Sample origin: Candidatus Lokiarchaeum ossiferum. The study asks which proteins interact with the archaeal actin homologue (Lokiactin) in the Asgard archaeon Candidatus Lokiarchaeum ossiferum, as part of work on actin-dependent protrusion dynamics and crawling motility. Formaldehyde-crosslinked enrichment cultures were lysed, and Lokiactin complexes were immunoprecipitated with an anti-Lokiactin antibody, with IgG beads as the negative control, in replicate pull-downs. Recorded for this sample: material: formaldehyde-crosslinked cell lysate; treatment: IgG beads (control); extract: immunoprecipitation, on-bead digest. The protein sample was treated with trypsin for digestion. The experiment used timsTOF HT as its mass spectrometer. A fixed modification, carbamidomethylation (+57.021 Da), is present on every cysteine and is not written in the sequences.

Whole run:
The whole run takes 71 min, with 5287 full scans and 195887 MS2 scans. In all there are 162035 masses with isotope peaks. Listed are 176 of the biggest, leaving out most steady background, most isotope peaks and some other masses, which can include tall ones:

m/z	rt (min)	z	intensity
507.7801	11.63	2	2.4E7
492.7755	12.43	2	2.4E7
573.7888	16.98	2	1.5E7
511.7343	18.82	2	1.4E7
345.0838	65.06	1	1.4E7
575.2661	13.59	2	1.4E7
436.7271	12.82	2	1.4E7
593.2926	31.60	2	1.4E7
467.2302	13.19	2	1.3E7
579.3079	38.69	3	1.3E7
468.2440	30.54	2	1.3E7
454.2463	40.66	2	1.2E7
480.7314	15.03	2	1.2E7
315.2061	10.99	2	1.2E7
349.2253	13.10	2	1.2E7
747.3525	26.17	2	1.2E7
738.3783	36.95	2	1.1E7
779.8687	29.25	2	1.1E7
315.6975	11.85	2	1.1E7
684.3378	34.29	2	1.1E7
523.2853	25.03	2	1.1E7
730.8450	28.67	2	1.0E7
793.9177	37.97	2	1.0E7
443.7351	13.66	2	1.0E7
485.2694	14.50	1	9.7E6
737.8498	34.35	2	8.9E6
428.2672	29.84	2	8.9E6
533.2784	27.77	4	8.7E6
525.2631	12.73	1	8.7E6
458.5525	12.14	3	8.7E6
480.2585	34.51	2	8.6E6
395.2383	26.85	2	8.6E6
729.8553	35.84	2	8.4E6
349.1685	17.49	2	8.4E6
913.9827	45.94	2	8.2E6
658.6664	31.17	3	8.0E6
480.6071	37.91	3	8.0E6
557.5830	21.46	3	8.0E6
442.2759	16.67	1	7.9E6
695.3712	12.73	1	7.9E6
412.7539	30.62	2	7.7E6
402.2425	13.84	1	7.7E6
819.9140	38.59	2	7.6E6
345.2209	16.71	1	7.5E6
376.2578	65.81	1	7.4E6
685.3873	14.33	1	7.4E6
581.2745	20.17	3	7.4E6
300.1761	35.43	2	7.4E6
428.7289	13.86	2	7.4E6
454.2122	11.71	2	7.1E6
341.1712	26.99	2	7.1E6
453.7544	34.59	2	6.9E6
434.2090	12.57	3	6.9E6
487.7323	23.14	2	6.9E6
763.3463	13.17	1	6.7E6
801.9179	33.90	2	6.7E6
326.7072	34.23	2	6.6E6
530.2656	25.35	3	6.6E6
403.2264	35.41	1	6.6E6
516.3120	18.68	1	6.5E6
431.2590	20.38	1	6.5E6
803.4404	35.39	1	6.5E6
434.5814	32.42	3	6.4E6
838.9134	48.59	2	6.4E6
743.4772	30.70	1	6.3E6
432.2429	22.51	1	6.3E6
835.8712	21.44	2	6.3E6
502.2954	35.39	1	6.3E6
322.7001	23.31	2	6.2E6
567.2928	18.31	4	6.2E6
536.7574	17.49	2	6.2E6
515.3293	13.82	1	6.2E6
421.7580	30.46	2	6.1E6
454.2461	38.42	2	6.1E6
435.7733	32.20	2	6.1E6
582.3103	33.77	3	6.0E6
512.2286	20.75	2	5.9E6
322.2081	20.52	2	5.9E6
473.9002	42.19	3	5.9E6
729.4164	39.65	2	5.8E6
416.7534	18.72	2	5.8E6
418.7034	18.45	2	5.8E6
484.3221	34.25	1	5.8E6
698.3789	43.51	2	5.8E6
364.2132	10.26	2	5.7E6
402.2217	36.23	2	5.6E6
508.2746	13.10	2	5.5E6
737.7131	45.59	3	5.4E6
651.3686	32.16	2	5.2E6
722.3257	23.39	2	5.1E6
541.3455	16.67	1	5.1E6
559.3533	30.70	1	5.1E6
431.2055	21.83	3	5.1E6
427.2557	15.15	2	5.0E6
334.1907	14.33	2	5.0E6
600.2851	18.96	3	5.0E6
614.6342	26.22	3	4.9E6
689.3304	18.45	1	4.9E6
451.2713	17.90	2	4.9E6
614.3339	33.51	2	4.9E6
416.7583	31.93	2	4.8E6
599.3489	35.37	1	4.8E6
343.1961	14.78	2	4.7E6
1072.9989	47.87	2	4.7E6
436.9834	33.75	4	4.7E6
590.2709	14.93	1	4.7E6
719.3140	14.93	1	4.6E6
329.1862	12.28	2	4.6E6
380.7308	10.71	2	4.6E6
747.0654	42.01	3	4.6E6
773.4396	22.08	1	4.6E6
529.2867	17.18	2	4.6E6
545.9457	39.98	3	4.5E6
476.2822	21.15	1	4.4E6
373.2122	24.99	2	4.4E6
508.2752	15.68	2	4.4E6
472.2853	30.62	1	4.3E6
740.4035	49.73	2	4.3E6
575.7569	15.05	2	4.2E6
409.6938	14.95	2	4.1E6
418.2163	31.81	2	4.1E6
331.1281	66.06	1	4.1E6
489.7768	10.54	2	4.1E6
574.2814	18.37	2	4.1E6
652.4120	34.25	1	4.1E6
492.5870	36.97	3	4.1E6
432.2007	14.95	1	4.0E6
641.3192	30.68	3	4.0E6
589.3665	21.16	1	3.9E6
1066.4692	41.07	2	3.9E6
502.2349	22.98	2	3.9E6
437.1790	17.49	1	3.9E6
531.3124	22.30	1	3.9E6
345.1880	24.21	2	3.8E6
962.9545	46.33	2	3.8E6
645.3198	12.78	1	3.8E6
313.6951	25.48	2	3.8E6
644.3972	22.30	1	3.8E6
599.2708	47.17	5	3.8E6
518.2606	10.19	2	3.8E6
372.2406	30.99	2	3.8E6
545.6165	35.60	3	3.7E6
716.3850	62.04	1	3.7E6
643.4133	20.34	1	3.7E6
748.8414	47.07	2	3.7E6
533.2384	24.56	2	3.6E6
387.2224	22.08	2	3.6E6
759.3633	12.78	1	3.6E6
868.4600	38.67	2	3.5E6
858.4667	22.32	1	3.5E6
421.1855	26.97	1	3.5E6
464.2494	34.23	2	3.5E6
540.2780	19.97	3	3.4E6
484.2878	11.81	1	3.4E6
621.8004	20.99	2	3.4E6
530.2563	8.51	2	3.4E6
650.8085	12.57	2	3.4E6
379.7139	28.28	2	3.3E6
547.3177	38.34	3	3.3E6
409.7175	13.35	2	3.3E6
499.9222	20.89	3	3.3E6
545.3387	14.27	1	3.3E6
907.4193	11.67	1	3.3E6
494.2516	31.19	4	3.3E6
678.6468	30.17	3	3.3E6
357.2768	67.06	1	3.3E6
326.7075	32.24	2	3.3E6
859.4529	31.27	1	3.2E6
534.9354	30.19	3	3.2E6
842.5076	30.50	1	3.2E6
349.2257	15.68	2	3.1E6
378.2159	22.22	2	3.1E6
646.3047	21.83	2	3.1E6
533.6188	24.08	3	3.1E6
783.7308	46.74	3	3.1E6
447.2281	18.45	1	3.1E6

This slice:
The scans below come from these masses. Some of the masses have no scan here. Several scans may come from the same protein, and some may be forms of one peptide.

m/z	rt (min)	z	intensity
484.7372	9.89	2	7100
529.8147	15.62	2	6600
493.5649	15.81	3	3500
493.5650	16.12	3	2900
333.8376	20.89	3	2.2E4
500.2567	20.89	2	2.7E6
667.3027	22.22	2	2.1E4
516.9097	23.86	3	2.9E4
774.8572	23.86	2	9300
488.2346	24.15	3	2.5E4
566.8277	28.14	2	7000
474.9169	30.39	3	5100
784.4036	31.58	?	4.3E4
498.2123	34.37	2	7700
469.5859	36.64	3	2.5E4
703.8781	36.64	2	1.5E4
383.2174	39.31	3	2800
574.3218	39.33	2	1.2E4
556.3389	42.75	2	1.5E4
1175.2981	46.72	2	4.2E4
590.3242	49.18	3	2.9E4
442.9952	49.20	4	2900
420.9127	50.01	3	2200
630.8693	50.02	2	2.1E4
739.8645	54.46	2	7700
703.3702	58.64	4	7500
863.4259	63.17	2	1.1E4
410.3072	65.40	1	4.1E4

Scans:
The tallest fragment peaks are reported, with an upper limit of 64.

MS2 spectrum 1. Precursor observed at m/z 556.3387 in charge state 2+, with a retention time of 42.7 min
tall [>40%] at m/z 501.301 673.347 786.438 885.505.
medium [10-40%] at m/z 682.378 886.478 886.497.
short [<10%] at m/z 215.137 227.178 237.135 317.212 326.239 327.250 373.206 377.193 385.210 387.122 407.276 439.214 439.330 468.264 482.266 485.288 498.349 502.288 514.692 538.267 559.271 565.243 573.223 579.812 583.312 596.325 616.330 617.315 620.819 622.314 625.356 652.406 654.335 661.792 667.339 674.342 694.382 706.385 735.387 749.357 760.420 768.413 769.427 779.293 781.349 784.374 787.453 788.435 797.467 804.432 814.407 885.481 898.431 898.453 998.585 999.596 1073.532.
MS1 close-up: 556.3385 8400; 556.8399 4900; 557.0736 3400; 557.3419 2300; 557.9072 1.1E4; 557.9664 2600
Rank 1: IIVIGDPSIGK (confident, 99%)
Marked peaks:
317.212: y3
501.301: y5
616.330: y6
673.347: y7
786.438: y8
885.505: y9
998.585: y10
227.178: b2
326.239: b3
439.330: b4
768.413: y8-H2O
385.210: y8-NH3²⁺

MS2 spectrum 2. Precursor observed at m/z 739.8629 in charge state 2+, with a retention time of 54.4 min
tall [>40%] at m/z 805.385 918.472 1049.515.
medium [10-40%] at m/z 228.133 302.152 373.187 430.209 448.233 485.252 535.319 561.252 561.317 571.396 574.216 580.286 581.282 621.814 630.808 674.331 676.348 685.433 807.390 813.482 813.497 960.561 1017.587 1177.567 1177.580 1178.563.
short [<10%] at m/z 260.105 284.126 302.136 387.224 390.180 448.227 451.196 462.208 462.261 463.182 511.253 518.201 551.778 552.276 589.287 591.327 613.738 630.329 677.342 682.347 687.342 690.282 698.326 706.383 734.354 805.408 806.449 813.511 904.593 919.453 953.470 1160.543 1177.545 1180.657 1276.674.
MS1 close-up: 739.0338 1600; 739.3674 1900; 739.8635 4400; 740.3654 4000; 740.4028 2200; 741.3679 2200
Rank 1: AMVQMIEDICLR (confident, 99%)
Marked peaks:
448.233: y3
561.317: y4
676.348: y5
805.385: y6
918.472: y7
1049.515: y8
1177.567: y9
589.287: y9²⁺
302.152: b3
430.209: b4
561.252: b5
674.331: b6
1160.543: y9-NH3
580.286: y9-H2O²⁺
228.133: VQ internal
260.105: QM internal
373.187: QMI internal
1178.563: y9 M+1

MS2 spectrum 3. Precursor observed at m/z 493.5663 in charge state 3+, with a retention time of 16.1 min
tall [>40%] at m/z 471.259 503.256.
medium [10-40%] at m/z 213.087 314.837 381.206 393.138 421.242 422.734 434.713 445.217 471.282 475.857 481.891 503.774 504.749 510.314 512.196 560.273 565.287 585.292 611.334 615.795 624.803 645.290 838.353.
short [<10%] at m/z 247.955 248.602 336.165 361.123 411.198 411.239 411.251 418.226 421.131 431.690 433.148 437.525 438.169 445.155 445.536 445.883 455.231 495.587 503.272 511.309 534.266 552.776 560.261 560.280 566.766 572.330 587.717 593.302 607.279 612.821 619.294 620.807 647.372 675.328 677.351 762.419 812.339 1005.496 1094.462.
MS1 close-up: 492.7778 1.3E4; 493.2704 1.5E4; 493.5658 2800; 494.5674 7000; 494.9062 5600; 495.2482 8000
Rank 1: ETENPM[Oxidation]NHVHVR (confident, 99%)
Marked peaks:
411.251: y3
510.314: y4
647.372: y5
381.206: y6²⁺
1005.496: y8
503.256: y8²⁺
560.280: y9²⁺
624.803: y10²⁺
675.328: y11²⁺
471.259: y8-CH4SO²⁺
615.795: y10-H2O²⁺
213.087: b2-H2O

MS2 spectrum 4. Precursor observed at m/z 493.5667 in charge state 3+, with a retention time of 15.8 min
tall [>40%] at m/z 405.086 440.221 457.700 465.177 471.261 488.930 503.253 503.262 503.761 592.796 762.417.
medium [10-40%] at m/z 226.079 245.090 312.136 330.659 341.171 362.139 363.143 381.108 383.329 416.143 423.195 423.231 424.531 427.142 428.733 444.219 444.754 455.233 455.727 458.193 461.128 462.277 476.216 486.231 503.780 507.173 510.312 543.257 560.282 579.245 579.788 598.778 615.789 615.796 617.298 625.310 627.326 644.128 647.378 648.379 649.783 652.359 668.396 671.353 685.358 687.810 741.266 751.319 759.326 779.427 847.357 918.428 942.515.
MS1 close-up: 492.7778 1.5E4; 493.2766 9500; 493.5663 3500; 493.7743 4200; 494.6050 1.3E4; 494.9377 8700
Same precursor as scan 3 and at about the same time. Recurring here: scan 3's y4, y5, y8²⁺ and y9²⁺.
Rank 1: ETENPM[Oxidation]NHVHVR (fairly confident, 90%)
Marked peaks:
510.312: y4
647.378: y5
503.253: y8²⁺
560.282: y9²⁺
615.796: y10-H2O²⁺

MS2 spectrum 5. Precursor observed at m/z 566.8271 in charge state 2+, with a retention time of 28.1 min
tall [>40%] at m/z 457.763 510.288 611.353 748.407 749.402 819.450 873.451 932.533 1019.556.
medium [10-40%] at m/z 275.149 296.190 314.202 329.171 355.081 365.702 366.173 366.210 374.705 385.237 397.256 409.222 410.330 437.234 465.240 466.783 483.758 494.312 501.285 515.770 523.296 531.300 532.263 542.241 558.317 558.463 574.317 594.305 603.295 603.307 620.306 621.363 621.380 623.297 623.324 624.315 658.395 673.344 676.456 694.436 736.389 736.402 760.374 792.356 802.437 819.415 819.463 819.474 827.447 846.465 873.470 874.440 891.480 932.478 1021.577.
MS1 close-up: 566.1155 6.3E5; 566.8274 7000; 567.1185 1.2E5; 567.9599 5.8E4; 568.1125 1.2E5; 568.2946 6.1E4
Rank 1: ISLAHVDHLK (confident, 99%)
Marked peaks:
397.256: y3
611.353: y5
748.407: y6
374.705: y6²⁺
819.450: y7
932.533: y8
1019.556: y9
510.288: y9²⁺
314.202: b3
621.363: b6
736.402: b7
873.451: b8
437.234: b8²⁺
365.702: y6-H2O²⁺
457.763: y8-H2O²⁺
501.285: y9-H2O²⁺
558.317: p-NH3²⁺
409.222: SLAH internal

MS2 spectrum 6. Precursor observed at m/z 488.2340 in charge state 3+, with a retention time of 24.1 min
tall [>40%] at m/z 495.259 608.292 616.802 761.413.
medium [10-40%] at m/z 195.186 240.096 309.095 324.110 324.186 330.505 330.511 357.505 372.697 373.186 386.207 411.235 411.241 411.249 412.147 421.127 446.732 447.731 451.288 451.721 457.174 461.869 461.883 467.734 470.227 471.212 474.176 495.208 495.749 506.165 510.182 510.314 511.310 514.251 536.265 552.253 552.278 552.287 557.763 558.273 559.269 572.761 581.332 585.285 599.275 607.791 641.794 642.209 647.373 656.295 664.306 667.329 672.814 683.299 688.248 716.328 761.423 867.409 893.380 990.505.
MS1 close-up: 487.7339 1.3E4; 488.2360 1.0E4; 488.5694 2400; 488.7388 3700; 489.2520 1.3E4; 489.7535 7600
Against scan 3, the neutral mass is about 16.00 Da lighter. Shared peaks include scan 3's y3, y4 and y5. Moved by the same mass, divided by the ion's charge: scan 3's y8²⁺ to 495.259, y9²⁺ to 552.278, y10²⁺ to 616.802, y11²⁺ to 667.329.
Rank 1: ETENPMNHVHVR (confident, 99%)
Marked peaks:
411.249: y3
510.314: y4
647.373: y5
324.186: y5²⁺
761.413: y6
446.732: y7²⁺
495.259: y8²⁺
552.278: y9²⁺
616.802: y10²⁺
667.329: y11²⁺
474.176: b4
372.697: y6-NH3²⁺
607.791: y10-H2O²⁺
608.292: y10-NH3²⁺
716.328: PMNHVH internal

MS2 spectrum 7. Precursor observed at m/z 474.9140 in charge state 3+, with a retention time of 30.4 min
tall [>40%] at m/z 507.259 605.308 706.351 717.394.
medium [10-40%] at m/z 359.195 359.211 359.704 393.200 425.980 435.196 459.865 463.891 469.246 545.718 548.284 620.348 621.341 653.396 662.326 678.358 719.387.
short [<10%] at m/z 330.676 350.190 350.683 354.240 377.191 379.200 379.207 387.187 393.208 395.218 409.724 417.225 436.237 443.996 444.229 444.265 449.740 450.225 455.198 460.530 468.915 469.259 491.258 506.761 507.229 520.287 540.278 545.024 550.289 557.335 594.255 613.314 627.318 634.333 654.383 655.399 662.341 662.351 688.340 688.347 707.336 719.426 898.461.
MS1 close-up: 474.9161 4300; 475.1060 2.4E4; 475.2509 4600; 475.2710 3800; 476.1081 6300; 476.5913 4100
Rank 1: YRDLGTPINVM[Oxidation]K (confident, 98%)
Marked peaks:
507.259: y4
620.348: y5
717.394: y6
409.724: y7²⁺
435.196: b3
548.284: b4
605.308: b5
706.351: b6
653.396: y6-CH4SO
350.683: y6-NH3²⁺
621.341: y11-H2O²⁺
688.340: b6-H2O
393.200: b7-H2O²⁺
449.740: b8-H2O²⁺
506.761: b9-H2O²⁺
520.287: a4
678.358: a6
468.915: p-H2O³⁺
469.246: p-NH3³⁺
387.187: DLGT internal

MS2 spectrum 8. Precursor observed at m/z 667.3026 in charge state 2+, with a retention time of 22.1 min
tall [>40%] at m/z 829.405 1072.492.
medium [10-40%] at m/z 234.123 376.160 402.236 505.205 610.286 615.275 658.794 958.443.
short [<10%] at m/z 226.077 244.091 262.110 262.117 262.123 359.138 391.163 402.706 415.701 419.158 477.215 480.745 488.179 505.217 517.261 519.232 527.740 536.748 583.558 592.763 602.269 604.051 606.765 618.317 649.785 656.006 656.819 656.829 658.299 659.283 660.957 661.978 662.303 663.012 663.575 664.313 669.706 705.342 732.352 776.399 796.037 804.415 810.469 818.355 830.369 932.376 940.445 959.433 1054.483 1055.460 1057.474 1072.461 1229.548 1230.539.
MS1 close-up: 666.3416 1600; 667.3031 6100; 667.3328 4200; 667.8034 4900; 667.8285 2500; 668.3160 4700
Rank 1: NFNEPNTDGPTK (confident, 99%)
Marked peaks:
402.236: y4
517.261: y5
618.317: y6
732.352: y7
829.405: y8
958.443: y9
1072.492: y10
536.748: y10²⁺
610.286: y11²⁺
262.117: b2
376.160: b3
505.205: b4
932.376: b8
940.445: y9-H2O
1054.483: y10-H2O
1055.460: y10-NH3
527.740: y10-H2O²⁺
359.138: b3-NH3
488.179: b4-NH3
234.123: a2
658.299: p-H2O²⁺
658.794: p-NH3²⁺
244.091: NE internal
391.163: FNE internal

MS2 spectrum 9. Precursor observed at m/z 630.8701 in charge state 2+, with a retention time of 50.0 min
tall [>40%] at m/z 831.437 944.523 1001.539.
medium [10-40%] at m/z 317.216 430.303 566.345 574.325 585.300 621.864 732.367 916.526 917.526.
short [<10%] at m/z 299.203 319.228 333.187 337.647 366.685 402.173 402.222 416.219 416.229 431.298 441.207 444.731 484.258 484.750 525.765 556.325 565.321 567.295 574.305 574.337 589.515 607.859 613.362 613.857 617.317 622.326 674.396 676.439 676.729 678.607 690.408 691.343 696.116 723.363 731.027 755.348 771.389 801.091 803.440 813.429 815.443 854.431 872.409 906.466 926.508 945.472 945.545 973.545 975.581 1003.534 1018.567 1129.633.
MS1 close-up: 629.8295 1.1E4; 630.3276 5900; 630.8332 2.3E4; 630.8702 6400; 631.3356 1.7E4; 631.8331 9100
Rank 1: ERGLEFVIGKI (confident, 99%)
Marked peaks:
317.216: y3
430.303: y4
676.439: y6
975.581: y9
566.345: y10²⁺
585.300: b5
732.367: b6
366.685: b6²⁺
831.437: b7
416.219: b7²⁺
944.523: b8
1001.539: b9
1129.633: b10
565.321: b10²⁺
567.295: b5-H2O
813.429: b7-H2O
926.508: b8-H2O
556.325: b10-H2O²⁺
803.440: a7
916.526: a8
973.545: a9
621.864: p-H2O²⁺
917.526: a8 M+1

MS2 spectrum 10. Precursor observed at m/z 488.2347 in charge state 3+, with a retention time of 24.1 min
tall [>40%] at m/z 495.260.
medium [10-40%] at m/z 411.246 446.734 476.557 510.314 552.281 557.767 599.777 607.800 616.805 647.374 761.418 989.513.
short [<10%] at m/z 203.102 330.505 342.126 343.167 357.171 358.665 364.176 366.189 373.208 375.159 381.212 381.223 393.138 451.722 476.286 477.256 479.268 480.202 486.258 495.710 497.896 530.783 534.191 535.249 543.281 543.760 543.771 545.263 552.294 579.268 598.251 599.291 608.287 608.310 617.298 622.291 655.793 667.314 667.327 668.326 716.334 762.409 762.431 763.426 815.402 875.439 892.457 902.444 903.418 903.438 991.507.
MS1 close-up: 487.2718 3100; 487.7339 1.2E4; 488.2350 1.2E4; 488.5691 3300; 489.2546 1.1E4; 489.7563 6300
Same precursor as scan 6 and at about the same time. Recurring here: that scan's y4, y5, y6, y7²⁺, y8²⁺, y9²⁺, y10²⁺ and y11²⁺.
Rank 1: ETENPMNHVHVR (confident, 99%)
Marked peaks:
411.246: y3
510.314: y4
647.374: y5
761.418: y6
381.212: y6²⁺
892.457: y7
446.734: y7²⁺
989.513: y8
495.260: y8²⁺
552.281: y9²⁺
616.805: y10²⁺
667.327: y11²⁺
875.439: y7-NH3
543.771: y9-NH3²⁺
607.800: y10-H2O²⁺
608.287: y10-NH3²⁺
203.102: a2
480.202: PMNH internal
579.268: PMNHV internal
716.334: PMNHVH internal

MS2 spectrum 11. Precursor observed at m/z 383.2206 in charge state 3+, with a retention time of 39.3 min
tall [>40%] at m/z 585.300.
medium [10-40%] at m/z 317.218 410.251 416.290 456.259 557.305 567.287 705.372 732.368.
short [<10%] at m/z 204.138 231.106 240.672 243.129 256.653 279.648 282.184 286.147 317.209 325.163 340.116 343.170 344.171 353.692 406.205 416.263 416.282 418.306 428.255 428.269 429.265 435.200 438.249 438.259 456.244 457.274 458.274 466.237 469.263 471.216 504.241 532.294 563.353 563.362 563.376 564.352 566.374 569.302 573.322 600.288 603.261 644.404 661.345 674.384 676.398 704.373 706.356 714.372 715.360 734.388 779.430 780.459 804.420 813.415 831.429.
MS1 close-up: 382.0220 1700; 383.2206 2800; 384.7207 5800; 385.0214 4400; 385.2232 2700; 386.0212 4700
Relative to scan 9, the neutral mass is about 113.09 Da lighter. Recurring here: scan 9's b5, b6 and b7. Moved by the same mass: scan 9's y4 to 317.218 (y3 here), y6 to 563.353 (y5 here).
Rank 1: ERGLEFVIGK (confident, 99%)
Marked peaks:
204.138: y2
317.218: y3
416.290: y4
563.353: y5
282.184: y5²⁺
286.147: b2
343.170: b3
456.259: b4
585.300: b5
732.368: b6
831.429: b7
674.384: y6-H2O
325.163: b3-H2O
438.249: b4-H2O
567.287: b5-H2O
813.415: b7-H2O
557.305: a5
704.373: a6

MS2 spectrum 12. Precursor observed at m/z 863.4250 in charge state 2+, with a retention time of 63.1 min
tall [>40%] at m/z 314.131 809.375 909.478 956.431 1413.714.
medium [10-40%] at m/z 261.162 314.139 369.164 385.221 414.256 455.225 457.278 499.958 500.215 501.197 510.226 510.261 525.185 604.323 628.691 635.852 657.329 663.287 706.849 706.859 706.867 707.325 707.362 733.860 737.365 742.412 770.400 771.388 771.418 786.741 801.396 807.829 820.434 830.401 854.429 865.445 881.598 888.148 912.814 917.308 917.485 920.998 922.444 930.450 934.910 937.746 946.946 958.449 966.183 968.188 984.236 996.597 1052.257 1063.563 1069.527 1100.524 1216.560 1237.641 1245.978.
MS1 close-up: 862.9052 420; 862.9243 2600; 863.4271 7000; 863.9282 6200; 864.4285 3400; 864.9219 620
Rank 1: SPEPVFIFFDDDAVK (fairly confident, 90%)
Marked peaks:
809.375: y7
956.431: y8
1069.527: y9
706.859: y12²⁺
771.388: y13²⁺
314.131: b3
510.261: b5
657.329: b6
770.400: b7
917.485: b8
854.429: p-H2O²⁺
707.362: y12²⁺ M+1

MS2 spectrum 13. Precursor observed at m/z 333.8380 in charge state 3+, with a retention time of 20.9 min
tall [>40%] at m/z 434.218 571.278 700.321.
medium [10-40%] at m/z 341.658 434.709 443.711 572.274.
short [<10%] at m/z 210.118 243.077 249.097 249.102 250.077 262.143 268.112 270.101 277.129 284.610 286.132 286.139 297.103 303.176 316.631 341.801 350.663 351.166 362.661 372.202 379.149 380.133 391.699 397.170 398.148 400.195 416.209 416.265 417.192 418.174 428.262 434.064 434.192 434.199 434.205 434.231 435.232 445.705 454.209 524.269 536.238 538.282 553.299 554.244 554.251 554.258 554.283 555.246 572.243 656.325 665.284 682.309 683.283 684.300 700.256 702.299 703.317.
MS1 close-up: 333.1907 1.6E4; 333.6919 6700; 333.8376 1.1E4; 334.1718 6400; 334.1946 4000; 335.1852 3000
Rank 1: LSVEHMQR (confident, 99%)
Marked peaks:
303.176: y2
434.218: y3
571.278: y4
286.139: y4²⁺
700.321: y5
350.663: y5²⁺
400.195: y6²⁺
443.711: y7²⁺
416.209: y3-H2O
417.192: y3-NH3
554.251: y4-NH3
682.309: y5-H2O
683.283: y5-NH3
341.658: y5-H2O²⁺
434.709: y7-H2O²⁺
398.148: EHM internal

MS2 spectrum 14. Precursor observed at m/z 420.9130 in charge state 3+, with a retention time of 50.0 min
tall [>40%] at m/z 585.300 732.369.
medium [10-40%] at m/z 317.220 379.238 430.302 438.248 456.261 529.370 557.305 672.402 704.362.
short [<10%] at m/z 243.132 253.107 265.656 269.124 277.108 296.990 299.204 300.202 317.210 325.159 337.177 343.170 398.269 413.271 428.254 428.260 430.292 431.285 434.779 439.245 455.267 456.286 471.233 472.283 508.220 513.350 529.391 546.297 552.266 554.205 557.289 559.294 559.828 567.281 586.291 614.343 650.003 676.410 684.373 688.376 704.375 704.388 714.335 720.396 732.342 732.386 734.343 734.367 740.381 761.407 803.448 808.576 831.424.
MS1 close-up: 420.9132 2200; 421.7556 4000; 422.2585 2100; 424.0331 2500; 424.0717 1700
The same neutral mass as scan 9, at another charge and at about the same time. Recurring here: that scan's b5, b6, b7, y3 and y4.
Rank 1: ERGLEFVIGKI (confident, 99%)
Marked peaks:
317.220: y3
430.302: y4
529.370: y5
343.170: b3
456.261: b4
585.300: b5
732.369: b6
831.424: b7
413.271: y4-NH3
269.124: b2-NH3
325.159: b3-H2O
438.248: b4-H2O
567.281: b5-H2O
428.260: a4
557.305: a5
704.375: a6
243.132: LE internal

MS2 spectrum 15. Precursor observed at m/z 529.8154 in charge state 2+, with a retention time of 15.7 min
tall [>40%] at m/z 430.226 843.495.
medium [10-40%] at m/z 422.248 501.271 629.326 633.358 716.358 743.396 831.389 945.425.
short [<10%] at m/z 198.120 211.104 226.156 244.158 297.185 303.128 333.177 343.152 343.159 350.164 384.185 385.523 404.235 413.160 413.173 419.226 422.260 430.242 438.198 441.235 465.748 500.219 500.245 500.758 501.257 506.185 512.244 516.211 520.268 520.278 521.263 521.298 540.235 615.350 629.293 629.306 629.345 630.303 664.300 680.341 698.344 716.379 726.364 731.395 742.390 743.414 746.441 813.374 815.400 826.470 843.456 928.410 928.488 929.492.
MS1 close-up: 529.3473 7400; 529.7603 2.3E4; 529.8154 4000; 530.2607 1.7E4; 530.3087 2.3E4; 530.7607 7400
Rank 1: SKPILTSGQK (confident, 99%)
Marked peaks:
419.226: y4
520.268: y5
633.358: y6
746.441: y7
843.495: y8
422.248: y8²⁺
615.350: y6-H2O
826.470: y8-NH3
521.298: p-NH3²⁺

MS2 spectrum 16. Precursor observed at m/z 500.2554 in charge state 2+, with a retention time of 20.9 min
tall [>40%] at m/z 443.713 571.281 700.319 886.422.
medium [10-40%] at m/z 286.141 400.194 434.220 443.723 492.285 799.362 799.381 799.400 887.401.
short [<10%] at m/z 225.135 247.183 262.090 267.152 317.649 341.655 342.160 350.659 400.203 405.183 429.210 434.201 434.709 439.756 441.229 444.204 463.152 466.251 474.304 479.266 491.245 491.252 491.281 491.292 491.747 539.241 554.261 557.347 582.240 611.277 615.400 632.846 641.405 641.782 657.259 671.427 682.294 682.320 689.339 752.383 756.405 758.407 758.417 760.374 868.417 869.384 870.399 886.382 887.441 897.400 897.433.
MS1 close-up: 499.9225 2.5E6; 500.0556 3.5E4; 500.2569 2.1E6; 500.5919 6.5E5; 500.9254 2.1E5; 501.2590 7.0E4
The same neutral mass as scan 13, in a different charge state and at about the same time. The peaks in common include that scan's y3, y4, y4²⁺, y5, y5²⁺, y6²⁺ and y7²⁺.
Rank 1: LSVEHMQR (confident, 99%)
Marked peaks:
434.220: y3
571.281: y4
286.141: y4²⁺
700.319: y5
350.659: y5²⁺
799.381: y6
400.194: y6²⁺
886.422: y7
443.713: y7²⁺
554.261: y4-NH3
682.320: y5-H2O
341.655: y5-H2O²⁺
868.417: y7-H2O
869.384: y7-NH3
434.709: y7-H2O²⁺
491.252: p-H2O²⁺
491.747: p-NH3²⁺

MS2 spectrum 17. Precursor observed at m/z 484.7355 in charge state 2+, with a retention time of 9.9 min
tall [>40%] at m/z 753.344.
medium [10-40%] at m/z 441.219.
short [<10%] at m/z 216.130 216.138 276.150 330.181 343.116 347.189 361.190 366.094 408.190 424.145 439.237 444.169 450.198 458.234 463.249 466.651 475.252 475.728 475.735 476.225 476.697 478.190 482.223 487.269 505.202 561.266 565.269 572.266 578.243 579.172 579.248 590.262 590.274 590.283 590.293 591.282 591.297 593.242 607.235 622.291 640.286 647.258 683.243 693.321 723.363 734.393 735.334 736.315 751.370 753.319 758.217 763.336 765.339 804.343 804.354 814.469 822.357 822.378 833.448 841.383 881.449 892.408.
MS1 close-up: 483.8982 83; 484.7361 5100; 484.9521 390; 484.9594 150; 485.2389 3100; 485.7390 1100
Rank 1: SKYDQAEK (confident, 99%)
Marked peaks:
347.189: y3
475.252: y4
590.274: y5
753.344: y6
881.449: y7
441.219: y7²⁺
216.138: b2
622.291: b5
693.321: b6
822.357: b7
572.266: y5-H2O
735.334: y6-H2O
736.315: y6-NH3
361.190: b3-H2O
804.354: b7-H2O
475.735: p-H2O²⁺
476.225: p-NH3²⁺

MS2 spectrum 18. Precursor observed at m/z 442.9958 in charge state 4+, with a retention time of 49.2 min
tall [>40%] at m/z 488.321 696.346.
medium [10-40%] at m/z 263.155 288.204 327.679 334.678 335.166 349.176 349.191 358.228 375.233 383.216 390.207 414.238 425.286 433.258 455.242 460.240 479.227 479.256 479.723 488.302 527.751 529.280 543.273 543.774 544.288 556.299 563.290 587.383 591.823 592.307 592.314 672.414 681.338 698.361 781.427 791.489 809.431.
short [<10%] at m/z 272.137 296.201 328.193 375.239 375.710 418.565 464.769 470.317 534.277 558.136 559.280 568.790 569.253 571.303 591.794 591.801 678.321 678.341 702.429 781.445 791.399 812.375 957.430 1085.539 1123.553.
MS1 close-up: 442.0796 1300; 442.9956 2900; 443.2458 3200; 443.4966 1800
Rank 1: KPEFGHIFEPVLLSR (confident, 99%)
Marked peaks:
375.233: y3
488.321: y4
587.383: y5
559.280: b5
696.346: b6
809.431: b7
1085.539: b9
543.273: b9²⁺
591.801: b10²⁺
470.317: y4-H2O
678.341: b6-H2O
534.277: b9-H2O²⁺
455.242: FGHI internal
681.338: PEFGHI internal
543.774: b9²⁺ M+1
592.307: b10²⁺ M+1

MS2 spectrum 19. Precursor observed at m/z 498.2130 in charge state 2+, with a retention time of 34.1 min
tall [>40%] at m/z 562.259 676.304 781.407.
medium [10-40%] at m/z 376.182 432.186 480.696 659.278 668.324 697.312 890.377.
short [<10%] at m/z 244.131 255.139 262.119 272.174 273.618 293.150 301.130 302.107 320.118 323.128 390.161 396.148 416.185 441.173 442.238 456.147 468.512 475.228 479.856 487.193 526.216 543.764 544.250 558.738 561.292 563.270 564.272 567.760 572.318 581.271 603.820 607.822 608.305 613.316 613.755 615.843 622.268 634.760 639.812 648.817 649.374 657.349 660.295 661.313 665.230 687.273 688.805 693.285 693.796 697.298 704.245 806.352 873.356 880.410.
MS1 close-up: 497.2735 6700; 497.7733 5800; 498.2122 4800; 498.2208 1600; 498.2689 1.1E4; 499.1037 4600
Rank 1: DGFNWGDGK (confident, 99%)
Marked peaks:
376.182: y4
562.259: y5
676.304: y6
320.118: b3
544.250: y5-H2O
659.278: y6-NH3
806.352: y7-NH3
432.186: y8-NH3²⁺

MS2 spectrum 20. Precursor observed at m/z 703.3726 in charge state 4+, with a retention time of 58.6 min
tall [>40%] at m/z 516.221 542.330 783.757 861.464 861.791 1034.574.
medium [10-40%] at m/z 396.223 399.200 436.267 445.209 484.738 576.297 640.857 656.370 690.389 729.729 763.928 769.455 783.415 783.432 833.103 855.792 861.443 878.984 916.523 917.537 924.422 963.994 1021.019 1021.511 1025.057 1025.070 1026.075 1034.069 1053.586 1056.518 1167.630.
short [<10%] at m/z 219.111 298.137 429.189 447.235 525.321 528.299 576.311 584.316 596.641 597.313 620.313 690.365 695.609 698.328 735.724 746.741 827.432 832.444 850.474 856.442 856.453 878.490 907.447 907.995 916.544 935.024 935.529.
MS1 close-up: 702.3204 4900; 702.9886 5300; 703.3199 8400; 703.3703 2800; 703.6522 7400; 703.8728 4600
Rank 1: EVSFSGHPTLGTAFVINHFLNPGIQK (confident, 99%)
Marked peaks:
542.330: y5
656.370: y6
769.455: y7
916.523: y8
1053.586: y9
1167.630: y10
584.316: y10²⁺
640.857: y11²⁺
690.389: y12²⁺
763.928: y13²⁺
878.490: y16²⁺
935.024: y17²⁺
1034.069: y19²⁺
783.415: y22³⁺
832.444: y23³⁺
861.464: y24³⁺
1021.511: b19²⁺
1025.070: y19-H2O²⁺
298.137: b3-H2O
445.209: b4-H2O
924.422: b9-H2O
396.223: PGIQ internal
429.189: FSGH internal
861.791: y24³⁺ M+1
935.529: y17²⁺ M+1

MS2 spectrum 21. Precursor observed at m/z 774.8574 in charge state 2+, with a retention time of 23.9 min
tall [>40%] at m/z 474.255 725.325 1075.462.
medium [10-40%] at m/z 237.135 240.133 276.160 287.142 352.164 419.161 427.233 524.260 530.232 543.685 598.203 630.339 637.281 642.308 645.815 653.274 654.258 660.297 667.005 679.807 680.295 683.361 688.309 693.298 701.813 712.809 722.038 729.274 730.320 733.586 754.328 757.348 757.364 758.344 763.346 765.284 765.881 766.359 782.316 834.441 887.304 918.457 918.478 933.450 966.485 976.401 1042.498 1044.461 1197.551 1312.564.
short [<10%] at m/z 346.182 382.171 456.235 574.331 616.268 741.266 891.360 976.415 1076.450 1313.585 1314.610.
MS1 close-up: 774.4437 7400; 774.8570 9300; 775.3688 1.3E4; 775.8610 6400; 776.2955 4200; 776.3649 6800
Rank 1: VHDWDEHGVPTEK (confident, 99%)
Marked peaks:
276.160: y2
474.255: y4
630.339: y6
1197.551: y10
1312.564: y11
725.325: y12²⁺
237.135: b2
352.164: b3
653.274: b5
782.316: b6
976.401: b8
1075.462: b9
637.281: b11²⁺
701.813: b12²⁺
766.359: p-NH3²⁺

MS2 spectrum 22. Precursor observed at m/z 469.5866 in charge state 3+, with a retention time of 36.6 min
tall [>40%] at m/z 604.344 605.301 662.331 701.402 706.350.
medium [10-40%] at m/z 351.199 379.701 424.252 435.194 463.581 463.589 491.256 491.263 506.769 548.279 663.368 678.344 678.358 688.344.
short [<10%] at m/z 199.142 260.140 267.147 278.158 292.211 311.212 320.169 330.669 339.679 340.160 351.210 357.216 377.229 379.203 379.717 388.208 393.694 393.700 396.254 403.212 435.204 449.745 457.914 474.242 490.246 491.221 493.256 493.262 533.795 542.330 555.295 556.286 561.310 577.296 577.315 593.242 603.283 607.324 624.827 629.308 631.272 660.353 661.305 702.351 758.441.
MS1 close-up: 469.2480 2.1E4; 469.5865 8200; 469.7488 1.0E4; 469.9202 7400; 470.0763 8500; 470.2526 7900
Relative to scan 7, the neutral mass is about 15.98 Da lighter. Shared peaks include scan 7's b3, b4, b5 and b6. Moved by the same mass: that scan's y6 to 701.402.
Rank 1: YRDLGTPINVMK (confident, 99%)
Marked peaks:
278.158: y2
377.229: y3
491.263: y4
604.344: y5
701.402: y6
351.199: y6²⁺
320.169: b2
435.194: b3
548.279: b4
605.301: b5
706.350: b6
260.140: y2-H2O
474.242: y4-NH3
688.344: b6-H2O
393.694: b7-NH3²⁺
449.745: b8-H2O²⁺
506.769: b9-H2O²⁺
678.358: a6
463.581: p-H2O³⁺
424.252: PINV internal
555.295: PINVM internal

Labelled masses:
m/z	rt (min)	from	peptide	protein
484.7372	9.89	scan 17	SKYDQAEK	Tungsten-containing aldehyde ferredoxin oxidoreductase (A0ABY6HK49)
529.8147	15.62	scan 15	SKPILTSGQK	PhzF family phenazine biosynthesis protein (A0ABY6HVL9)
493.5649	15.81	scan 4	ETENPM[Oxidation]NHVHVR	PhzF family phenazine biosynthesis protein (A0ABY6HVL9)
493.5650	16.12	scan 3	ETENPM[Oxidation]NHVHVR	PhzF family phenazine biosynthesis protein (A0ABY6HVL9)
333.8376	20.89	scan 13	LSVEHMQR	PhzF family phenazine biosynthesis protein (A0ABY6HVL9)
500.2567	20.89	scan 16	LSVEHMQR	PhzF family phenazine biosynthesis protein (A0ABY6HVL9)
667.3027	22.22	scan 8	NFNEPNTDGPTK	Tungsten-containing aldehyde ferredoxin oxidoreductase (A0ABY6HK49)
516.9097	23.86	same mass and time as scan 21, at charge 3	VHDWDEHGVPTEK	Tungsten-containing aldehyde ferredoxin oxidoreductase (A0ABY6HK49)
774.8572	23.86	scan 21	VHDWDEHGVPTEK	Tungsten-containing aldehyde ferredoxin oxidoreductase (A0ABY6HK49)
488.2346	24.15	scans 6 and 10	ETENPMNHVHVR	PhzF family phenazine biosynthesis protein (A0ABY6HVL9)
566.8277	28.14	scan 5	ISLAHVDHLK	GTP-binding protein (A0ABY6HML5)
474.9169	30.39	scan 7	YRDLGTPINVM[Oxidation]K	Tungsten-containing aldehyde ferredoxin oxidoreductase (A0ABY6HK49)
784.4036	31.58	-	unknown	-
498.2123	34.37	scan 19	DGFNWGDGK	Tungsten-containing aldehyde ferredoxin oxidoreductase (A0ABY6HK49)
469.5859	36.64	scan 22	YRDLGTPINVMK	Tungsten-containing aldehyde ferredoxin oxidoreductase (A0ABY6HK49)
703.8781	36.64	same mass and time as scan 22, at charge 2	YRDLGTPINVMK	Tungsten-containing aldehyde ferredoxin oxidoreductase (A0ABY6HK49)
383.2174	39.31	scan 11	ERGLEFVIGK	Tungsten-containing aldehyde ferredoxin oxidoreductase (A0ABY6HK49)
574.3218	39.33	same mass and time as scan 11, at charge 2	ERGLEFVIGK	Tungsten-containing aldehyde ferredoxin oxidoreductase (A0ABY6HK49)
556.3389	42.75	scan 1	IIVIGDPSIGK	GTP-binding protein (A0ABY6HML5)
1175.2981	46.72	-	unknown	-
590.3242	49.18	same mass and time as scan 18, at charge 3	KPEFGHIFEPVLLSR	PhzF family phenazine biosynthesis protein (A0ABY6HVL9)
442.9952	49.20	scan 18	KPEFGHIFEPVLLSR	PhzF family phenazine biosynthesis protein (A0ABY6HVL9)
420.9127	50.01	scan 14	ERGLEFVIGKI	Tungsten-containing aldehyde ferredoxin oxidoreductase (A0ABY6HK49)
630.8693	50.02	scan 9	ERGLEFVIGKI	Tungsten-containing aldehyde ferredoxin oxidoreductase (A0ABY6HK49)
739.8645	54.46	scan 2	AMVQMIEDICLR	Tungsten-containing aldehyde ferredoxin oxidoreductase (A0ABY6HK49)
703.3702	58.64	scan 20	EVSFSGHPTLGTAFVINHFLNPGIQK	PhzF family phenazine biosynthesis protein (A0ABY6HVL9)
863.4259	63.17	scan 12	SPEPVFIFFDDDAVK	Tungsten-containing aldehyde ferredoxin oxidoreductase (A0ABY6HK49)
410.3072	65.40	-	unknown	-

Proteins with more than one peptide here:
- Scans 1 and 5: 2 peptides of GTP-binding protein (NEF87_000412, A0ABY6HML5). These scans cover residues 21-31 and 145-154 of its 189 residues.
- Scans 2, 7, 8, 9, 11, 12, 14, 17, 19, 21 and 22: 9 peptides of Tungsten-containing aldehyde ferredoxin oxidoreductase (NEF87_000184, A0ABY6HK49). These scans cover residues 117-131, 238-249, 381-401, 477-484, 572-583, 602-614 and 618-628 of its 628 residues.
- Scans 3, 4, 6, 10, 13, 15, 16, 18 and 20: 5 peptides of PhzF family phenazine biosynthesis protein (NEF87_003860, A0ABY6HVL9). These scans cover residues 34-41, 74-99, 129-153 and 216-227 of its 307 residues.